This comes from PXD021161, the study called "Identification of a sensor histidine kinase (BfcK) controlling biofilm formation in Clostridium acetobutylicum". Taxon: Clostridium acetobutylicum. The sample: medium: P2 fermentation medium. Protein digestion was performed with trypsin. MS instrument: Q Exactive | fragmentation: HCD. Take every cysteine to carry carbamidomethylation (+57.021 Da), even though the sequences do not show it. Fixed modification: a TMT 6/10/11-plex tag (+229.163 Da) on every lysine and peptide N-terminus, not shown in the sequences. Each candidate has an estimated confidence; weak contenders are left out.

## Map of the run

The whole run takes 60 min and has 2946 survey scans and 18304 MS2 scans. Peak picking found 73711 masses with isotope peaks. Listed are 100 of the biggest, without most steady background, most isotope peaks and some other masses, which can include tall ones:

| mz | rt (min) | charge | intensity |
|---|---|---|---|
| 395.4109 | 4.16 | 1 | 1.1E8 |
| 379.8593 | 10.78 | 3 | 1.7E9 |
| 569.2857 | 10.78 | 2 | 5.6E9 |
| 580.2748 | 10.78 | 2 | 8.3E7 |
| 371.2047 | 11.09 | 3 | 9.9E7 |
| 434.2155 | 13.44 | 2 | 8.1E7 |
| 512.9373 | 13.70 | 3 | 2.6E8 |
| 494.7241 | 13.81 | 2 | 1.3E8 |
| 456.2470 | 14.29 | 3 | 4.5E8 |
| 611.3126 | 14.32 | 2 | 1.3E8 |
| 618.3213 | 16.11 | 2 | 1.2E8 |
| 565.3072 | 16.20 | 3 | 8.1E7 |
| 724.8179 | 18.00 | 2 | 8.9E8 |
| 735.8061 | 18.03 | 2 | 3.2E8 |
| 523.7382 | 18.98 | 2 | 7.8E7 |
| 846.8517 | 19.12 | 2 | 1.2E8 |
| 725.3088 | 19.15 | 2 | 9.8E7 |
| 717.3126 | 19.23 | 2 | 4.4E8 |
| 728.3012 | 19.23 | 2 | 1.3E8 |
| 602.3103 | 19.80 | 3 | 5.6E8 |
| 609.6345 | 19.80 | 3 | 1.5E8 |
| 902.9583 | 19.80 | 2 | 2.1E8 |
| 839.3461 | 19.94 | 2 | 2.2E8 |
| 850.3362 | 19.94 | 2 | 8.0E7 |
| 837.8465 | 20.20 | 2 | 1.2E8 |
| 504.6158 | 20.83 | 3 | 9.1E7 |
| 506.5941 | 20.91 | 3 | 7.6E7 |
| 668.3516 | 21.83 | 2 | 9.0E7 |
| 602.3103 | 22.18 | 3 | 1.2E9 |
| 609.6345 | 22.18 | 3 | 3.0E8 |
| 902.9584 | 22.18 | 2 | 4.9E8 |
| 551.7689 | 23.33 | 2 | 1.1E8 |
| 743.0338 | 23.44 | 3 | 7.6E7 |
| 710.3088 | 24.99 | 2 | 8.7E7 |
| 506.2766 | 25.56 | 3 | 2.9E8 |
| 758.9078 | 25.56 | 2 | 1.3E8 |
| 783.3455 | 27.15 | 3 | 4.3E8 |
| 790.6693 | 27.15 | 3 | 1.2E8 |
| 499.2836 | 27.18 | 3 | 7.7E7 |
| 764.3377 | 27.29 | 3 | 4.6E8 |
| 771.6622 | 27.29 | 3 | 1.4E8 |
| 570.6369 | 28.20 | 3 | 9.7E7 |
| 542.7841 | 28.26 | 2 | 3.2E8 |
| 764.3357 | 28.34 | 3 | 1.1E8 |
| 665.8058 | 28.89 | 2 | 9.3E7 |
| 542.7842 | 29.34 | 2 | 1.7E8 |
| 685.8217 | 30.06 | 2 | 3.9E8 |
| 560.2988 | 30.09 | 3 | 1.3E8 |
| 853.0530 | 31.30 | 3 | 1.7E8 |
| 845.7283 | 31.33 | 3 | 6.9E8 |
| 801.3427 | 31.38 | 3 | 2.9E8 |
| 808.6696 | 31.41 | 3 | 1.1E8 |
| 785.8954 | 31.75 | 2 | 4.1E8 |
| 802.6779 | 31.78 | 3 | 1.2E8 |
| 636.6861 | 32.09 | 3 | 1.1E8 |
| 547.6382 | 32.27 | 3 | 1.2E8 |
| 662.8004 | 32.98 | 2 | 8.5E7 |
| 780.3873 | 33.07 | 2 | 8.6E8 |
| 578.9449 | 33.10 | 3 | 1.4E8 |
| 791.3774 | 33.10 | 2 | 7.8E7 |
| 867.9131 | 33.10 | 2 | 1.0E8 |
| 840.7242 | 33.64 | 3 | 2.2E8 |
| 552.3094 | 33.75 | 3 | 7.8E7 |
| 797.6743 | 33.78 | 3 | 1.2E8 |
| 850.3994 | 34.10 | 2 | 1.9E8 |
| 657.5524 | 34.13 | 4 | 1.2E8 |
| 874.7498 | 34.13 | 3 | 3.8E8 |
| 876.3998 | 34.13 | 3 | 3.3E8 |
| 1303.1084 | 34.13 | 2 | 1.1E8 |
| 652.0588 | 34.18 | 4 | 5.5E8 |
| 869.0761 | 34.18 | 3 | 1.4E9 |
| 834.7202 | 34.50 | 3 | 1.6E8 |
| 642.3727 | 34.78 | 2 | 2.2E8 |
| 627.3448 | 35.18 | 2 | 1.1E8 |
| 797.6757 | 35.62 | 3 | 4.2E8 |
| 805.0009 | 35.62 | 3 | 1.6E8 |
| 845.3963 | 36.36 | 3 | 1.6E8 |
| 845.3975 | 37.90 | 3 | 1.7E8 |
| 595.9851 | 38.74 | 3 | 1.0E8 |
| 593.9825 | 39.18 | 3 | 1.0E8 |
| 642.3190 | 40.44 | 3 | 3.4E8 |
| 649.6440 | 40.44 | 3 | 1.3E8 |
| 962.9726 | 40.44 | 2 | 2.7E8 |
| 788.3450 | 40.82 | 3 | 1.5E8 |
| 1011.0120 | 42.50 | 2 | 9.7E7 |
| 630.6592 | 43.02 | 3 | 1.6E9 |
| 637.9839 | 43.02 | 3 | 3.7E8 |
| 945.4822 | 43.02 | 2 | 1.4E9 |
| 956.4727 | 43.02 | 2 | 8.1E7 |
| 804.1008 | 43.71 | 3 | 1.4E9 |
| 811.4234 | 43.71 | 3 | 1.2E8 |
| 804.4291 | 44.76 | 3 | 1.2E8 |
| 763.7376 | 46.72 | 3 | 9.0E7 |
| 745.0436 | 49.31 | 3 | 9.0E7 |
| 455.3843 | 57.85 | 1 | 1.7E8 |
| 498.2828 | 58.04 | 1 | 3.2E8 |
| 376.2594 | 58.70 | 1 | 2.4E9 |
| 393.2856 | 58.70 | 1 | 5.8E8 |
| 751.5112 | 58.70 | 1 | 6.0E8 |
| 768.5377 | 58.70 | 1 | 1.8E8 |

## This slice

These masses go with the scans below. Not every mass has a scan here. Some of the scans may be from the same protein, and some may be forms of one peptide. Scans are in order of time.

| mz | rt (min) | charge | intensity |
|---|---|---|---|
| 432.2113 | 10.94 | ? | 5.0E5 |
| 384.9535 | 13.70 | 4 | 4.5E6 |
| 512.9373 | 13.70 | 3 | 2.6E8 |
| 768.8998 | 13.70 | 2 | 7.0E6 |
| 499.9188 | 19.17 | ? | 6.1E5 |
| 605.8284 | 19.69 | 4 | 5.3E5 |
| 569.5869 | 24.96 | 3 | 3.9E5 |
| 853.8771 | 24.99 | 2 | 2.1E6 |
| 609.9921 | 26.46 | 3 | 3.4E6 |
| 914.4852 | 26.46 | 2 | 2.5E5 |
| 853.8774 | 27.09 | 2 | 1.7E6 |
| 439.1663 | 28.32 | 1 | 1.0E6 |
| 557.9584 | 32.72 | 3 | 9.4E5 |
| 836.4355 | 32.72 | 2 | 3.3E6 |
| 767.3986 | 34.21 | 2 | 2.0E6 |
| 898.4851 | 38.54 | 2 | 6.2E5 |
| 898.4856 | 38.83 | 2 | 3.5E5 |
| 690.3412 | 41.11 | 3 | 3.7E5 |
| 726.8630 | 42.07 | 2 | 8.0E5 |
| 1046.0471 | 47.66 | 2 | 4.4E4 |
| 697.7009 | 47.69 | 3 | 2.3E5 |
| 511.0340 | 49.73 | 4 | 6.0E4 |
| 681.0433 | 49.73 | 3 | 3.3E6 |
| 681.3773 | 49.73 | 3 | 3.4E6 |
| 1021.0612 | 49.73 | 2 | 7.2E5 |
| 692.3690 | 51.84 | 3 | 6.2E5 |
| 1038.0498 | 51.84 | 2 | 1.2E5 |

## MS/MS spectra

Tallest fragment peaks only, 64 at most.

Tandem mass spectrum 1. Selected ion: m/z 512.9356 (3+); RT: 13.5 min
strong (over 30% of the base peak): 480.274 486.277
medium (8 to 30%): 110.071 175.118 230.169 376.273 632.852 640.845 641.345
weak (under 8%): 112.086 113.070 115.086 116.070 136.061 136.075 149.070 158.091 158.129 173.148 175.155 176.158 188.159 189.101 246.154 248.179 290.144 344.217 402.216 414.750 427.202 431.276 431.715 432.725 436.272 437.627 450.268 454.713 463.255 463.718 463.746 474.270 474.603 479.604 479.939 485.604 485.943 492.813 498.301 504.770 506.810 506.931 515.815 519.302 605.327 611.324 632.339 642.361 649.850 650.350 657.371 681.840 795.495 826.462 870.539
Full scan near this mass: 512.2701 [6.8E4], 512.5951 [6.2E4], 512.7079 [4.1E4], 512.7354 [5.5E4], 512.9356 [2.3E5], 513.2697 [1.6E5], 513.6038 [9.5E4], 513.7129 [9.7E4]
Fragment matches:
175.118: y1+ +R
290.144: y2+ +D
427.202: y3+ +H
611.324: y5+ +AI
402.216: b2+ +GD
681.840: b8++
158.091: y1-NH3+
519.302: y7-H3PO4++
414.750: b4-H3PO4++
450.268: b5-H3PO4++
506.810: b6-H3PO4++
632.852: b8-H3PO4++
480.274: precursor-H3PO4+++
506.931: precursor-H2O+++
110.071: H immonium
112.086: R-NH3 immonium
230.169: tag ion
Candidates, best first:
- GDKS(ph)AIHDR - 0.99

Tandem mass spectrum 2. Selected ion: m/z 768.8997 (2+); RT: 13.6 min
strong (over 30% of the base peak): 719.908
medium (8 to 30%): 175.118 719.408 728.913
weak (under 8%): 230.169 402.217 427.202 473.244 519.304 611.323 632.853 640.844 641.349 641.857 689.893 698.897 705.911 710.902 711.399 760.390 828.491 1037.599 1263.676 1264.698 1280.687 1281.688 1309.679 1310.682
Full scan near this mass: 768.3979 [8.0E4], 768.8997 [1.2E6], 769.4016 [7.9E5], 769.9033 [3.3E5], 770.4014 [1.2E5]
Same neutral mass as scan 1, at another charge and at about the same time. Recurring here: scan 1's b2+, y1+, y3+ and y5+.
Fragment matches:
175.118: y1+ +R
427.202: y3+ +HD
611.323: y5+ +AI
402.217: b2+ +GD
1037.599: y7-H3PO4+
519.304: y7-H3PO4++
828.491: b4-H3PO4+
1264.698: b8-H3PO4+
632.853: b8-H3PO4++
719.908: precursor-H3PO4++
760.390: precursor-NH3++
230.169: tag ion
Candidates, best first:
- GDKS(ph)AIHDR - 0.99

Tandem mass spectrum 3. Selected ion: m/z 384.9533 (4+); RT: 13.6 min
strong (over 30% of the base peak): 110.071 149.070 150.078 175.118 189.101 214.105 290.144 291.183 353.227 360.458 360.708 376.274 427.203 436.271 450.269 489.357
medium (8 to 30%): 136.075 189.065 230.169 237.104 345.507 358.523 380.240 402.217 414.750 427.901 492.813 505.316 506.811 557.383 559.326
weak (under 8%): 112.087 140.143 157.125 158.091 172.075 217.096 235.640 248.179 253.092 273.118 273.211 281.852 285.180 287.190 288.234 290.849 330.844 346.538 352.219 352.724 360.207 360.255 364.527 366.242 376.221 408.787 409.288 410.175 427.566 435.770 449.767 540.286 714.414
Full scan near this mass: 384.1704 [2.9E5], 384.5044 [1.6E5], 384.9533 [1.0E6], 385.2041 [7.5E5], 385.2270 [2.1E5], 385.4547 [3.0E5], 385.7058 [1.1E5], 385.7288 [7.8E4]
The same neutral mass as scan 2, in a different charge state and at about the same time. Shared peaks include that scan's b2+, y1+ and y3+.
Fragment matches:
175.118: y1+ +R
290.144: y2+ +D
427.203: y3+ +H
214.105: y3++
540.286: y4+ +I
287.190: b1+ +G
402.217: b2+ +D
380.240: b3++ +K
158.091: y1-NH3+
273.118: y2-NH3+
410.175: y3-NH3+
414.750: b4-H3PO4++
450.269: b5-H3PO4++
506.811: b6-H3PO4++
360.458: precursor-H3PO4++++
110.071: H immonium
112.087: R-NH3 immonium
230.169: tag ion
360.708: precursor-H3PO4++++ M+1
Candidates, best first:
- GDKS(ph)AIHDR - 0.99

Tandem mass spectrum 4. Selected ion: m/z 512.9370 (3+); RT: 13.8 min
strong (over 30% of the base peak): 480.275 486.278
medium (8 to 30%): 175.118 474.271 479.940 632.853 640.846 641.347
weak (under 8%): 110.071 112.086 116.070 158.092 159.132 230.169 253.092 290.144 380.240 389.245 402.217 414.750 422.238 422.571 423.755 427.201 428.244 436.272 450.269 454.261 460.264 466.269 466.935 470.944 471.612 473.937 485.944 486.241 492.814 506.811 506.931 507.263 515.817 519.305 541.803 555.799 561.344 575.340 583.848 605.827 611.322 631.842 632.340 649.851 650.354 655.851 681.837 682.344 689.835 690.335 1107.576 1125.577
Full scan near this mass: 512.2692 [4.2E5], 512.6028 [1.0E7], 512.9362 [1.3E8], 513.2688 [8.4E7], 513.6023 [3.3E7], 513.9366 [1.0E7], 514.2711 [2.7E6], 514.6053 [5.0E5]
The same precursor as scan 1 and at about the same time. Recurring here: scan 1's b2+, b8++, y1+, y2+, y3+ and y5+.
Fragment matches:
175.118: y1+ +R
290.144: y2+ +D
427.201: y3+ +H
611.322: y5+ +AI
402.217: b2+ +GD
380.240: b3++ +K
555.799: b6++ +S(ph)AI
681.837: b8++ +HD
158.092: y1-NH3+
519.305: y7-H3PO4++
414.750: b4-H3PO4++
450.269: b5-H3PO4++
506.811: b6-H3PO4++
575.340: b7-H3PO4++
632.853: b8-H3PO4++
480.275: precursor-H3PO4+++
506.931: precursor-H2O+++
507.263: precursor-NH3+++
253.092: internal HD
110.071: H immonium
112.086: R-NH3 immonium
230.169: tag ion
682.344: b8++ M+1
Candidates, best first:
- GDKS(ph)AIHDR - 0.99

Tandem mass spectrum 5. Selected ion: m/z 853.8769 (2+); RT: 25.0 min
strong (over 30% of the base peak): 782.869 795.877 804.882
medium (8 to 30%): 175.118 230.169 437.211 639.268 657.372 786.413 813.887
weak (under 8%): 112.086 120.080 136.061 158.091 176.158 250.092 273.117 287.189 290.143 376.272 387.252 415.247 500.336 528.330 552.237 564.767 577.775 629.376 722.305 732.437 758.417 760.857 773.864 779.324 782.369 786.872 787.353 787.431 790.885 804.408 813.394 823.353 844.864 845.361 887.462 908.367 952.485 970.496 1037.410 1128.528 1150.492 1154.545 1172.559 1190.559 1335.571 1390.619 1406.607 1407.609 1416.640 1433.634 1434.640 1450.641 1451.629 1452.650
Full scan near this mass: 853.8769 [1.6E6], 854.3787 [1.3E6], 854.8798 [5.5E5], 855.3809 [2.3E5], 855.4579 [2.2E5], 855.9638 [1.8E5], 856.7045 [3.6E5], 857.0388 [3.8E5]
Fragment matches:
175.118: y1+ +R
290.143: y2+ +D
437.211: y3+ +F
552.237: y4+ +D
639.268: y5+ +S
287.189: b1+ +G
415.247: b2+ +Q
528.330: b3+ +I
657.372: b4+ +E
786.413: b5+ +E
887.462: b6+ +T
158.091: y1-NH3+
273.117: y2-NH3+
722.305: y6-H3PO4+
823.353: y7-H3PO4+
970.496: b7-H3PO4+
1172.559: b9-H3PO4+
1434.640: b11-H3PO4+
387.252: a2+
500.336: a3+
629.376: a4+
758.417: a5+
804.882: precursor-H3PO4++
844.864: precursor-H2O++
845.361: precursor-NH3++
112.086: R-NH3 immonium
120.080: F immonium
230.169: tag ion
Candidates, best first:
- GQIEETT(ph)SDFDR - 0.95

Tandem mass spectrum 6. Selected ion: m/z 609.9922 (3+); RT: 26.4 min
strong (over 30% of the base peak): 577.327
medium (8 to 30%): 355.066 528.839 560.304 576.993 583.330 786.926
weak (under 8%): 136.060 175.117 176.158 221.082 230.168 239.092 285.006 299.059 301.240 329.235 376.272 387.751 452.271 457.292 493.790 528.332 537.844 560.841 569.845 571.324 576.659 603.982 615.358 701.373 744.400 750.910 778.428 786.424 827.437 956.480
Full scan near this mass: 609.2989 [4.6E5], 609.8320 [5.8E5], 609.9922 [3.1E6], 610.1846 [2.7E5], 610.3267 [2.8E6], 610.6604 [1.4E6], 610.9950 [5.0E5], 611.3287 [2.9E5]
Fragment matches:
175.117: y1+ +R
387.751: y4++ +LKE
452.271: y5++ +E
329.235: b1+ +V
457.292: b3+ +GA
528.332: b4+ +A
615.358: b5+ +S
744.400: b6+ +E
493.790: y6-H3PO4++
701.373: y11-H3PO4++
827.437: b7-H3PO4+
956.480: b8-H3PO4+
778.428: b11-H3PO4++
301.240: a1+
577.327: precursor-H3PO4+++
603.982: precursor-H2O+++
230.168: tag ion
Candidates, best first:
- VGAASET(ph)ELKER - 0.99

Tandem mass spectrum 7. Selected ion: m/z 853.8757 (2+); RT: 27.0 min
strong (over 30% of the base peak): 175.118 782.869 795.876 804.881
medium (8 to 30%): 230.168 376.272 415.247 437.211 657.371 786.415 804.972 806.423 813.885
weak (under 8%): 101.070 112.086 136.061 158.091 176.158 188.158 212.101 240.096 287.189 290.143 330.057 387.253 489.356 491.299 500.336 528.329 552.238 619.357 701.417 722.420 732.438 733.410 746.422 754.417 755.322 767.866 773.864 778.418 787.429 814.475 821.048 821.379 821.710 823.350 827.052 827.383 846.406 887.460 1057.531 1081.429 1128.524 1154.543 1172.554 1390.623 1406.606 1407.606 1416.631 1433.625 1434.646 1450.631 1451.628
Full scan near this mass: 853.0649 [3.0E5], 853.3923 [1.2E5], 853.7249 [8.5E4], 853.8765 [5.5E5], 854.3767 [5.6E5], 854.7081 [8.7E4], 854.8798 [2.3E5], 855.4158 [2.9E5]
The same precursor as scan 5, but 2 min later. A modification may sit on another residue here, which would move the fragments between the two sites. Shared peaks include that scan's b3+, b4+, b5+, b6+, y1+, y2+, y3+ and y4+.
Fragment matches:
175.118: y1+ +R
290.143: y2+ +D
437.211: y3+ +F
552.238: y4+ +D
287.189: b1+ +G
415.247: b2+ +Q
528.329: b3+ +I
657.371: b4+ +E
786.415: b5+ +E
887.460: b6+ +T
158.091: y1-NH3+
823.350: y7-H3PO4+
1081.429: y9-H3PO4+
1057.531: b8-H3PO4+
1172.554: b9-H3PO4+
1434.646: b11-H3PO4+
387.253: a2+
500.336: a3+
804.881: precursor-H3PO4++
101.070: Q immonium
112.086: R-NH3 immonium
230.168: tag ion
Candidates, best first:
- GQIEETTS(ph)DFDR - 0.60
- GQIEETT(ph)SDFDR - 0.35

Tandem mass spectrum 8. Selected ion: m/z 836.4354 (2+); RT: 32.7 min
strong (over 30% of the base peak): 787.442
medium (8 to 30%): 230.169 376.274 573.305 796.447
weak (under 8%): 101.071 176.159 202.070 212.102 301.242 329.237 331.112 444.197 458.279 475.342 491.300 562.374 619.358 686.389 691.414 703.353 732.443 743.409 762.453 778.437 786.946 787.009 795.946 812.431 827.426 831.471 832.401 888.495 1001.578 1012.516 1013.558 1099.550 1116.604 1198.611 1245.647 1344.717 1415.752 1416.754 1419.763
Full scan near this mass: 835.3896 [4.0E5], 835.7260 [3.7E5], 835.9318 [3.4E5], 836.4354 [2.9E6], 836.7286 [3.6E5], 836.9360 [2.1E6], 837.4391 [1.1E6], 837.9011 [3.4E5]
Fragment matches:
376.274: y1+ +K
475.342: y2+ +V
562.374: y3+ +S
691.414: y4+ +E
762.453: y5+ +A
1099.550: y8+ +LGS(ph)
329.237: b1+ +V
458.279: b2+ +E
573.305: b3+ +D
686.389: b4+ +L
743.409: b5+ +G
831.471: y6-H3PO4+
888.495: y7-H3PO4+
1001.578: y8-H3PO4+
1116.604: y9-H3PO4+
1245.647: y10-H3PO4+
812.431: b6-H3PO4+
1012.516: b8-H3PO4+
1198.611: b10-H3PO4+
301.242: a1+
787.442: precursor-H3PO4++
827.426: precursor-H2O++
230.169: tag ion
Candidates, best first:
- VEDLGS(ph)AESVK - 0.99

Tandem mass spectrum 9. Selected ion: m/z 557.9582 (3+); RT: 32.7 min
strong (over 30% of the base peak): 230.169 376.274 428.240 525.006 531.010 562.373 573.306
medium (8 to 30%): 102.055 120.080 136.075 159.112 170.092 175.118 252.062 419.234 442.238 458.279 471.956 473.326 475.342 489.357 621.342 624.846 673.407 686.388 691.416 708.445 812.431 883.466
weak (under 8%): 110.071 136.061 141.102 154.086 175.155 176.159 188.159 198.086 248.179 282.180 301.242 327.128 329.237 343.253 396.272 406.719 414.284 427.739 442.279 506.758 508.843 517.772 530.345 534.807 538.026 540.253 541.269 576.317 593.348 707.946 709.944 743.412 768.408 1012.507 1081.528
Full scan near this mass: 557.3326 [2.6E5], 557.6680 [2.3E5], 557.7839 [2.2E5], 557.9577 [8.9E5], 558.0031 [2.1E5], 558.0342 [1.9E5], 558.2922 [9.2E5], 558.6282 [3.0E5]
The same neutral mass as scan 8, at another charge and at about the same time. The peaks in common include scan 8's b2+, b3+, b4+, b5+, y1+, y2+, y3+ and y4+.
Fragment matches:
376.274: y1+ +K
475.342: y2+ +V
562.373: y3+ +S
691.416: y4+ +E
329.237: b1+ +V
458.279: b2+ +E
573.306: b3+ +D
686.388: b4+ +L
743.412: b5+ +G
673.407: y4-H2O+
812.431: b6-H3PO4+
883.466: b7-H3PO4+
1012.507: b8-H3PO4+
301.242: a1+
102.055: E immonium
230.169: tag ion
Candidates, best first:
- VEDLGS(ph)AESVK - 0.99

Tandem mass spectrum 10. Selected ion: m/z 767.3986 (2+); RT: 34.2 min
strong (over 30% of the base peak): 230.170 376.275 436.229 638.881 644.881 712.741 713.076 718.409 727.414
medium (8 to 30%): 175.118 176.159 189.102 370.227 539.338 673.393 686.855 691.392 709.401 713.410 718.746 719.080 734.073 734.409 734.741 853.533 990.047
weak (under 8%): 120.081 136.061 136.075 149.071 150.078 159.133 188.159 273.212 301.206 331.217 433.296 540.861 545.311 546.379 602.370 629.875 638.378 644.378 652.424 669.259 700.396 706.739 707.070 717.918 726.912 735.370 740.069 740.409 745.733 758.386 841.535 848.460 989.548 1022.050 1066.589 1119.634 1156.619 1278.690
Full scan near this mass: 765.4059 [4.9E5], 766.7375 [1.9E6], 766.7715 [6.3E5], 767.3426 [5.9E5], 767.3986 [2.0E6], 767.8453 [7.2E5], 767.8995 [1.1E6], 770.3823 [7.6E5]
Fragment matches:
376.275: y1+ +K
546.379: y3+ +AV
1066.589: y7+
370.227: b2-H3PO4+
718.409: precursor-H3PO4++
758.386: precursor-H2O++
120.081: F immonium
230.170: tag ion
Candidates, best first:
- GT(ph)FNCVAVK - 0.25

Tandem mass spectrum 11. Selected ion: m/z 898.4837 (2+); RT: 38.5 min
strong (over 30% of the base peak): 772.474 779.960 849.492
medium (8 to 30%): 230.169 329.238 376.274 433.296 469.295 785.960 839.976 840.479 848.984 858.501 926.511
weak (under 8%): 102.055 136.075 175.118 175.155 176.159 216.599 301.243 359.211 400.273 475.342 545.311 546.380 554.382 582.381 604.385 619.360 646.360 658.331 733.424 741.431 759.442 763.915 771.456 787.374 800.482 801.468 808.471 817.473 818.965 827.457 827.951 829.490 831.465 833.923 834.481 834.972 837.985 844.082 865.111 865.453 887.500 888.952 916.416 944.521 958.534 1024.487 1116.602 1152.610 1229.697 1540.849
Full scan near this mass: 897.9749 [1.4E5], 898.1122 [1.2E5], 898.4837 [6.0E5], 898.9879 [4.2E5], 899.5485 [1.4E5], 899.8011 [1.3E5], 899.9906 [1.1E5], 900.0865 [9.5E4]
Fragment matches:
376.274: y1+ +K
433.296: y2+ +G
546.380: y3+ +I
772.474: y5+ +PE
887.500: y6+ +D
958.534: y7+ +A
1116.602: y9+ +SA
1229.697: y10+ +I
329.238: b1+ +V
400.273: b2+ +A
1024.487: b8+
469.295: b3-H3PO4+
582.381: b4-H3PO4+
926.511: b8-H3PO4+
1152.610: b10-H3PO4+
301.243: a1+
849.492: precursor-H3PO4++
102.055: E immonium
230.169: tag ion
Candidates, best first:
- VAS(ph)ISAADPEIGK - 0.99

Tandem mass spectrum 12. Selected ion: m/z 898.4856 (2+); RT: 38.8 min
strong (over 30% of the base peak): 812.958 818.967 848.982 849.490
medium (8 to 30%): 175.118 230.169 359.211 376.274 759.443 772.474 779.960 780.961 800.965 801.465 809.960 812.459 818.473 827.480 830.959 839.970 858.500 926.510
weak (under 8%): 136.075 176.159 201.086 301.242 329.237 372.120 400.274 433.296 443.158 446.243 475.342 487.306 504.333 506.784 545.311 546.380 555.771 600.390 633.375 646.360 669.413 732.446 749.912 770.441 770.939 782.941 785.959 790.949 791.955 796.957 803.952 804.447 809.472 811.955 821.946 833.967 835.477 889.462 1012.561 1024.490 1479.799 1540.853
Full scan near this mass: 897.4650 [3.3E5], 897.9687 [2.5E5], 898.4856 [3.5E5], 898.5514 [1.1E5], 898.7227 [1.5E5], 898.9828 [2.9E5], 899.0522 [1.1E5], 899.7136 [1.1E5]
Same precursor as scan 11 and at about the same time. A modification may sit on another residue here, which would move the fragments between the two sites. Recurring here: that scan's b1+, b2+, b8+, y1+, y2+, y3+ and y5+.
Fragment matches:
376.274: y1+ +K
433.296: y2+ +G
546.380: y3+ +I
772.474: y5+ +PE
329.237: b1+ +V
400.274: b2+ +A
487.306: b3+ +S
600.390: b4+ +I
1024.490: b8+
669.413: b5-H3PO4+
926.510: b8-H3PO4+
301.242: a1+
849.490: precursor-H3PO4++
230.169: tag ion
Candidates, best first:
- VASIS(ph)AADPEIGK - 0.99

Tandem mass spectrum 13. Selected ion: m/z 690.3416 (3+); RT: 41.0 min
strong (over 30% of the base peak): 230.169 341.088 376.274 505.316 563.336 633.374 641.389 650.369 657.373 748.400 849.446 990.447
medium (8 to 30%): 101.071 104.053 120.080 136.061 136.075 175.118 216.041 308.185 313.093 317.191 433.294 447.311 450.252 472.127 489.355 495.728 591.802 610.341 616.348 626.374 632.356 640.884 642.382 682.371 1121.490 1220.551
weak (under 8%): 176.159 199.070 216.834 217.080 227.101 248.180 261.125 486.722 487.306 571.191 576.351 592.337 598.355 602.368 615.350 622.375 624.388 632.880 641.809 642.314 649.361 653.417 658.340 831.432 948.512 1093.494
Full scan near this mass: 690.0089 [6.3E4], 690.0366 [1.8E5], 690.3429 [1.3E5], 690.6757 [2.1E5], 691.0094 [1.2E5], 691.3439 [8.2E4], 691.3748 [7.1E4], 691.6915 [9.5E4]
Fragment matches:
376.274: y1+ +K
505.316: y2+ +E
633.374: y3+ +Q
317.191: y3++
748.400: y4+ +D
849.446: y5+ +T
948.512: y6+ +V
450.252: b2+ +GY
563.336: b3+ +L
650.369: b4+ +S
990.447: b6+ +PY(ph)
1121.490: b7+ +M
1220.551: b8+ +V
487.306: y2-H2O+
616.348: y3-NH3+
308.185: y3-H2O++
831.432: y5-H2O+
632.356: b4-H2O+
622.375: a4+
1093.494: a7+
199.070: internal TD-H2O
217.080: internal TD
313.093: internal PY(ph)-CO
341.088: internal PY(ph)
472.127: internal PY(ph)M
101.071: Q immonium
104.053: M immonium
136.075: Y immonium
216.041: Y(ph) immonium
230.169: tag ion
Candidates, best first:
- GYLSPY(ph)MVTDQEK - 0.98

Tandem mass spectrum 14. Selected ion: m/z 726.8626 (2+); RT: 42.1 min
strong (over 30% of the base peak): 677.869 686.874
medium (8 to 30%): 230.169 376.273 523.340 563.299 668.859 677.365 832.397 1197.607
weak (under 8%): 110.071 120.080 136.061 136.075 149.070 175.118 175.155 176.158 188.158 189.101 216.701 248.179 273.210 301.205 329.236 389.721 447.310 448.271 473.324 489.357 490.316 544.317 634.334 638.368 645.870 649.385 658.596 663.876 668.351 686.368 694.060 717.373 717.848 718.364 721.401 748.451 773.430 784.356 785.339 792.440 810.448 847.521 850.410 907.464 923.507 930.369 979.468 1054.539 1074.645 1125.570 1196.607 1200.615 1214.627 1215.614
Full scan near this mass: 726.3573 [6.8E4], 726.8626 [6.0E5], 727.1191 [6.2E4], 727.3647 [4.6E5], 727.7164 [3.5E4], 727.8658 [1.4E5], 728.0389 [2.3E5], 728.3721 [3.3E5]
Fragment matches:
376.273: y1+ +K
523.340: y2+ +F
638.368: y3+ +D
301.205: b1+ +A
448.271: b2+ +F
563.299: b3+ +D
634.334: b4+ +A
930.369: b6+ +T(ph)D
721.401: y4-H3PO4+
792.440: y5-H3PO4+
907.464: y6-H3PO4+
1054.539: y7-H3PO4+
717.373: b5-H3PO4+
832.397: b6-H3PO4+
979.468: b7-H3PO4+
273.210: a1+
677.869: precursor-H3PO4++
717.848: precursor-H2O++
120.080: F immonium
230.169: tag ion
Candidates, best first:
- AFDAT(ph)DFK - 0.99

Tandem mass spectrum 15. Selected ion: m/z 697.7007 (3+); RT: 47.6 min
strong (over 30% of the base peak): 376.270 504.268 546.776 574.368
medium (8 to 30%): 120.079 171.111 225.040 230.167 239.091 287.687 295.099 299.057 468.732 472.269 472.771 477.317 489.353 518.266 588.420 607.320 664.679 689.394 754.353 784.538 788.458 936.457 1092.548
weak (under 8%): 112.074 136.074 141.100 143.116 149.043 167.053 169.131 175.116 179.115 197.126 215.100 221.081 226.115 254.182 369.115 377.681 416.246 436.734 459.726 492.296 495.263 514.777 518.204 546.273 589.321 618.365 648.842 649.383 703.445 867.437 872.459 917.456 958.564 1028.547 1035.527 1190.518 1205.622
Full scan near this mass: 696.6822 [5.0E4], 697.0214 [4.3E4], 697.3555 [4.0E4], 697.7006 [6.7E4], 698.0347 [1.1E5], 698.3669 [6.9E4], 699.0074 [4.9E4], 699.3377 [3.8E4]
Fragment matches:
376.270: y1+ +K
477.317: y2+ +T
574.368: y3+ +P
287.687: y3++
689.394: y4+ +D
788.458: y5+ +V
958.564: y7+ +GI
492.296: b2+ +YV
607.320: b3+ +D
754.353: b4+ +M(ox)
867.437: b5+ +L
1190.518: b8+ +S(ph)VG
936.457: b6-H3PO4+
1035.527: b7-H3PO4+
1092.548: b8-H3PO4+
1205.622: b9-H3PO4+
143.116: internal GI-CO
171.111: internal GI
215.100: internal VD
136.074: Y immonium
230.167: tag ion
Candidates, best first:
- YVDM(ox)LS(ph)VGIVDPTK - 0.99

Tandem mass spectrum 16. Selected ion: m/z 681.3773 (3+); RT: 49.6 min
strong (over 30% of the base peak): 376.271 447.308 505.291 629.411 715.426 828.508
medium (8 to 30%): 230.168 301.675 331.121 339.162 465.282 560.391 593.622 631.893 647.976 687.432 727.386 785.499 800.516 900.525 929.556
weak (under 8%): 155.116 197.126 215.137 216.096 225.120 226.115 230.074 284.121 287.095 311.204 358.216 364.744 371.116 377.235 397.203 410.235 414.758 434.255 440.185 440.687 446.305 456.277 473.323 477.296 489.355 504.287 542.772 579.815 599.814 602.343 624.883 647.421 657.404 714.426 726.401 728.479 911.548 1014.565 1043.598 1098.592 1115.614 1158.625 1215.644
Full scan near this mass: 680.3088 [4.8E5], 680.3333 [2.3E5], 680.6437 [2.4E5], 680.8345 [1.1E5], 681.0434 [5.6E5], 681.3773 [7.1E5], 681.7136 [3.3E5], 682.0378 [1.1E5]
Fragment matches:
376.271: y1+ +K
447.308: y2+ +A
560.391: y3+ +I
727.386: y4+ +S(ph)
377.235: b1+ +F
434.255: b2+ +G
505.291: b3+ +A
602.343: b4+ +P
715.426: b5+ +L
828.508: b6+ +I
929.556: b7+ +T
1043.598: b8+ +N
1158.625: b9+ +D
1215.644: b10+ +G
629.411: y4-H3PO4+
728.479: y5-H3PO4+
364.744: y5-H3PO4++
785.499: y6-H3PO4+
900.525: y7-H3PO4+
1014.565: y8-H3PO4+
1115.614: y9-H3PO4+
911.548: b7-H2O+
477.296: a3+
687.432: a5+
800.516: a6+
197.126: internal IT-H2O
215.137: internal IT
216.096: internal TN
226.115: internal GAP
230.074: internal ND
287.095: internal NDG
331.121: internal TND
230.168: tag ion
Candidates, best first:
- FGAPLITNDGVS(ph)IAK as its M+1 isotope - 0.99

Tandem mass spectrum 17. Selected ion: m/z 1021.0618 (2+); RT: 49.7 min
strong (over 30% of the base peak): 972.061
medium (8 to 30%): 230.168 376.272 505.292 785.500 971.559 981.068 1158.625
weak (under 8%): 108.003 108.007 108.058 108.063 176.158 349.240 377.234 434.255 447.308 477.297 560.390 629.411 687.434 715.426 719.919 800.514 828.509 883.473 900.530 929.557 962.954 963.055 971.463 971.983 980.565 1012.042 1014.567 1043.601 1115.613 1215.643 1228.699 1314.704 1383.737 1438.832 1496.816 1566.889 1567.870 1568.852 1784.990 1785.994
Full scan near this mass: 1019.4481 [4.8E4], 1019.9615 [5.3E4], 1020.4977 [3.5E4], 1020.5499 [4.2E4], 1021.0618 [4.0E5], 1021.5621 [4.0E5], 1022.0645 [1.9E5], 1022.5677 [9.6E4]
Fragment matches:
376.272: y1+ +K
447.308: y2+ +A
560.390: y3+ +I
883.473: y6+ +GVS(ph)
377.234: b1+ +F
434.255: b2+ +G
505.292: b3+ +A
715.426: b5+ +PL
828.509: b6+ +I
929.557: b7+ +T
1043.601: b8+ +N
1158.625: b9+ +D
1215.643: b10+ +G
1314.704: b11+ +V
629.411: y4-H3PO4+
785.500: y6-H3PO4+
900.530: y7-H3PO4+
1014.567: y8-H3PO4+
1115.613: y9-H3PO4+
1228.699: y10-H3PO4+
1438.832: y12-H3PO4+
719.919: y12-H3PO4++
1566.889: y14-H3PO4+
1383.737: b12-H3PO4+
1496.816: b13-H3PO4+
349.240: a1+
477.297: a3+
687.434: a5+
800.514: a6+
972.061: precursor-H3PO4++
1012.042: precursor-H2O++
230.168: tag ion
Candidates, best first:
- FGAPLITNDGVS(ph)IAK - 0.99

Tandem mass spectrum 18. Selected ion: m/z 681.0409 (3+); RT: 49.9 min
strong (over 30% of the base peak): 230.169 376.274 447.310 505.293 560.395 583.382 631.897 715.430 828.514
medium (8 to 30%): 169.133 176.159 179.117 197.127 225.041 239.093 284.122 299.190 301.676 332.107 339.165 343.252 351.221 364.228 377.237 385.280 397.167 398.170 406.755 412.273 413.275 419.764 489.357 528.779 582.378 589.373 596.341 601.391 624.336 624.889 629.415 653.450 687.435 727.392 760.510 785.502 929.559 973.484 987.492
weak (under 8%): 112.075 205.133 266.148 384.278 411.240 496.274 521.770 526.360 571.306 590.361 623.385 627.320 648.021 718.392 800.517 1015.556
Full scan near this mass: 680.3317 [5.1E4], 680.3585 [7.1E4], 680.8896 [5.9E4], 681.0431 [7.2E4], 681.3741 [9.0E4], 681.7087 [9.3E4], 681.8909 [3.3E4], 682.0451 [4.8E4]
Same neutral mass as scan 17, at another charge and at about the same time. Recurring here: scan 17's b1+, b3+, b5+, b6+, b7+, y1+, y2+ and y3+.
Fragment matches:
376.274: y1+ +K
447.310: y2+ +A
560.395: y3+ +I
727.392: y4+ +S(ph)
377.237: b1+ +F
505.293: b3+ +GA
715.430: b5+ +PL
828.514: b6+ +I
929.559: b7+ +T
629.415: y4-H3PO4+
785.502: y6-H3PO4+
687.435: a5+
800.517: a6+
230.169: tag ion
Candidates, best first:
- FGAPLITNDGVS(ph)IAK - 0.99

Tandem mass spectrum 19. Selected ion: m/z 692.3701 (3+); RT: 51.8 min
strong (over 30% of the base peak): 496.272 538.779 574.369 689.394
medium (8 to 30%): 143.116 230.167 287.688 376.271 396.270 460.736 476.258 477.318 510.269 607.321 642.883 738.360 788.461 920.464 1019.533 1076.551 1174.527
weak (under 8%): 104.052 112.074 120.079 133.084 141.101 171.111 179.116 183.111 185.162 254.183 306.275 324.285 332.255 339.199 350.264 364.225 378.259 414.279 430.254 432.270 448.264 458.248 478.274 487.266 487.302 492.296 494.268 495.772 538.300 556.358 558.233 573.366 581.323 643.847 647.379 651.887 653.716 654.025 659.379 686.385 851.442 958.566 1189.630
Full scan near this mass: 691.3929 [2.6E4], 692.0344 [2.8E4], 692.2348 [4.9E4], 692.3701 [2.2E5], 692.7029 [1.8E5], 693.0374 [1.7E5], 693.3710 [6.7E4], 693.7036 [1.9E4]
Against scan 15, this peptide measures about 15.99 Da lighter. The peaks in common include scan 15's b3+, y1+, y2+, y3+, y3++, y4+, y5+ and y7+. Shifted by that mass: that scan's b4+ to 738.360, b5+ to 851.442, b8+ to 1174.527.
Fragment matches:
376.271: y1+ +K
477.318: y2+ +T
574.369: y3+ +P
287.688: y3++
689.394: y4+ +D
788.461: y5+ +V
958.566: y7+ +GI
492.296: b2+ +YV
607.321: b3+ +D
738.360: b4+ +M
851.442: b5+ +L
1174.527: b8+ +S(ph)VG
556.358: y3-H2O+
920.464: b6-H3PO4+
1019.533: b7-H3PO4+
1076.551: b8-H3PO4+
1189.630: b9-H3PO4+
143.116: internal GI-CO
171.111: internal GI
104.052: M immonium
230.167: tag ion
Candidates, best first:
- YVDMLS(ph)VGIVDPTK - 0.99

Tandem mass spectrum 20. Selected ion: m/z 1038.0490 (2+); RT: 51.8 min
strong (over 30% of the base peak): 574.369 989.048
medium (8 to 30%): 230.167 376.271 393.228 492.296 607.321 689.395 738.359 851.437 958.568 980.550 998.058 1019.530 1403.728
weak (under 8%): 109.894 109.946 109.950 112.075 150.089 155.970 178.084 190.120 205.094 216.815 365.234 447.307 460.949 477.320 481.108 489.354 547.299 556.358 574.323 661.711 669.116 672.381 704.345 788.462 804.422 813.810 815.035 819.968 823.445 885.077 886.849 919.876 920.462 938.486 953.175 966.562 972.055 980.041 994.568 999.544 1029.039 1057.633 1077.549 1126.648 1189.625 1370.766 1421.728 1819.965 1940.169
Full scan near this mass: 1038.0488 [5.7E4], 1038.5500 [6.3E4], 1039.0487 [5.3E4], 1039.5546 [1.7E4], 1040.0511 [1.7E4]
The same neutral mass as scan 19, at another charge and at about the same time. Recurring here: that scan's b4+, b5+, y1+, y2+, y3+, y4+, y5+ and y7+.
Fragment matches:
376.271: y1+ +K
477.320: y2+ +T
574.369: y3+ +P
689.395: y4+ +D
788.462: y5+ +V
958.568: y7+ +GI
1057.633: y8+ +V
393.228: b1+ +Y
492.296: b2+ +V
607.321: b3+ +D
738.359: b4+ +M
851.437: b5+ +L
556.358: y3-H2O+
1126.648: y9-H3PO4+
1370.766: y11-H3PO4+
920.462: b6-H3PO4+
1019.530: b7-H3PO4+
1189.625: b9-H3PO4+
1403.728: b11-H3PO4+
365.234: a1+
823.445: a5+
989.048: precursor-H3PO4++
1029.039: precursor-H2O++
230.167: tag ion
Candidates, best first:
- YVDMLS(ph)VGIVDPTK - 0.99

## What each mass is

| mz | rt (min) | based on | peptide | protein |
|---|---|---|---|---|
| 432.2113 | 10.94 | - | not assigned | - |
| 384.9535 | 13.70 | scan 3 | GDKS(ph)AIHDR | groEL |
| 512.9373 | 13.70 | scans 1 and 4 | GDKS(ph)AIHDR | groEL |
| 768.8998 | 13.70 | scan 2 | GDKS(ph)AIHDR | groEL |
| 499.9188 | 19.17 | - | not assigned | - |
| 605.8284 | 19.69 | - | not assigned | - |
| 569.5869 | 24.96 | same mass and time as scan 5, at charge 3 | GQIEETT(ph)SDFDR | groEL |
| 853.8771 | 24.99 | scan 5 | GQIEETT(ph)SDFDR | groEL |
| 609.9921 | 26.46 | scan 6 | VGAASET(ph)ELKER | groEL |
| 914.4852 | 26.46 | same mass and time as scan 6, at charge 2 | VGAASET(ph)ELKER | groEL |
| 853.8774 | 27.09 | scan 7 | GQIEETTS(ph)DFDR (site uncertain) | groEL |
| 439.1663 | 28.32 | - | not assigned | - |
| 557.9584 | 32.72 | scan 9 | VEDLGS(ph)AESVK | groEL |
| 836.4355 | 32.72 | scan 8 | VEDLGS(ph)AESVK | groEL |
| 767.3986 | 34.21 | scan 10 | GT(ph)FNCVAVK (only a guess) | groEL, if the peptide is right |
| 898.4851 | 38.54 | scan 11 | VAS(ph)ISAADPEIGK | groEL |
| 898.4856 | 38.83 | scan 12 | VASIS(ph)AADPEIGK | groEL |
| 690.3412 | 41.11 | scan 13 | GYLSPY(ph)MVTDQEK | groEL |
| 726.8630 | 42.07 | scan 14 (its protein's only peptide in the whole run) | AFDAT(ph)DFK | fabF (rests on one peptide) |
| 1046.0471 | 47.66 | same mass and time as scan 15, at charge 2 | YVDM(ox)LS(ph)VGIVDPTK | groEL |
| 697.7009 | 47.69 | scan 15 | YVDM(ox)LS(ph)VGIVDPTK | groEL |
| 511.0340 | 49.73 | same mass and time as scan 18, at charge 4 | FGAPLITNDGVS(ph)IAK | groEL |
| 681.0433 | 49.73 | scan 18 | FGAPLITNDGVS(ph)IAK | groEL |
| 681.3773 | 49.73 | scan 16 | FGAPLITNDGVS(ph)IAK as its M+1 isotope | groEL |
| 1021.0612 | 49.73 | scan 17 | FGAPLITNDGVS(ph)IAK | groEL |
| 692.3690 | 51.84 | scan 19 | YVDMLS(ph)VGIVDPTK | groEL |
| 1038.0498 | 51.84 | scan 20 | YVDMLS(ph)VGIVDPTK | groEL |

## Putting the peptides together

- Scans 1, 2, 3, 4, 5, 6, 7, 8, 9, 11, 12, 13, 15, 16, 17, 18, 19 and 20: 8 peptides of Chaperonin GroEL (groEL, P30717). These scans cover residues 43-57, 146-158, 196-208, 312-322, 335-343, 349-360, 379-390 and 483-496 of its 543 residues. Scan 10 may belong here too.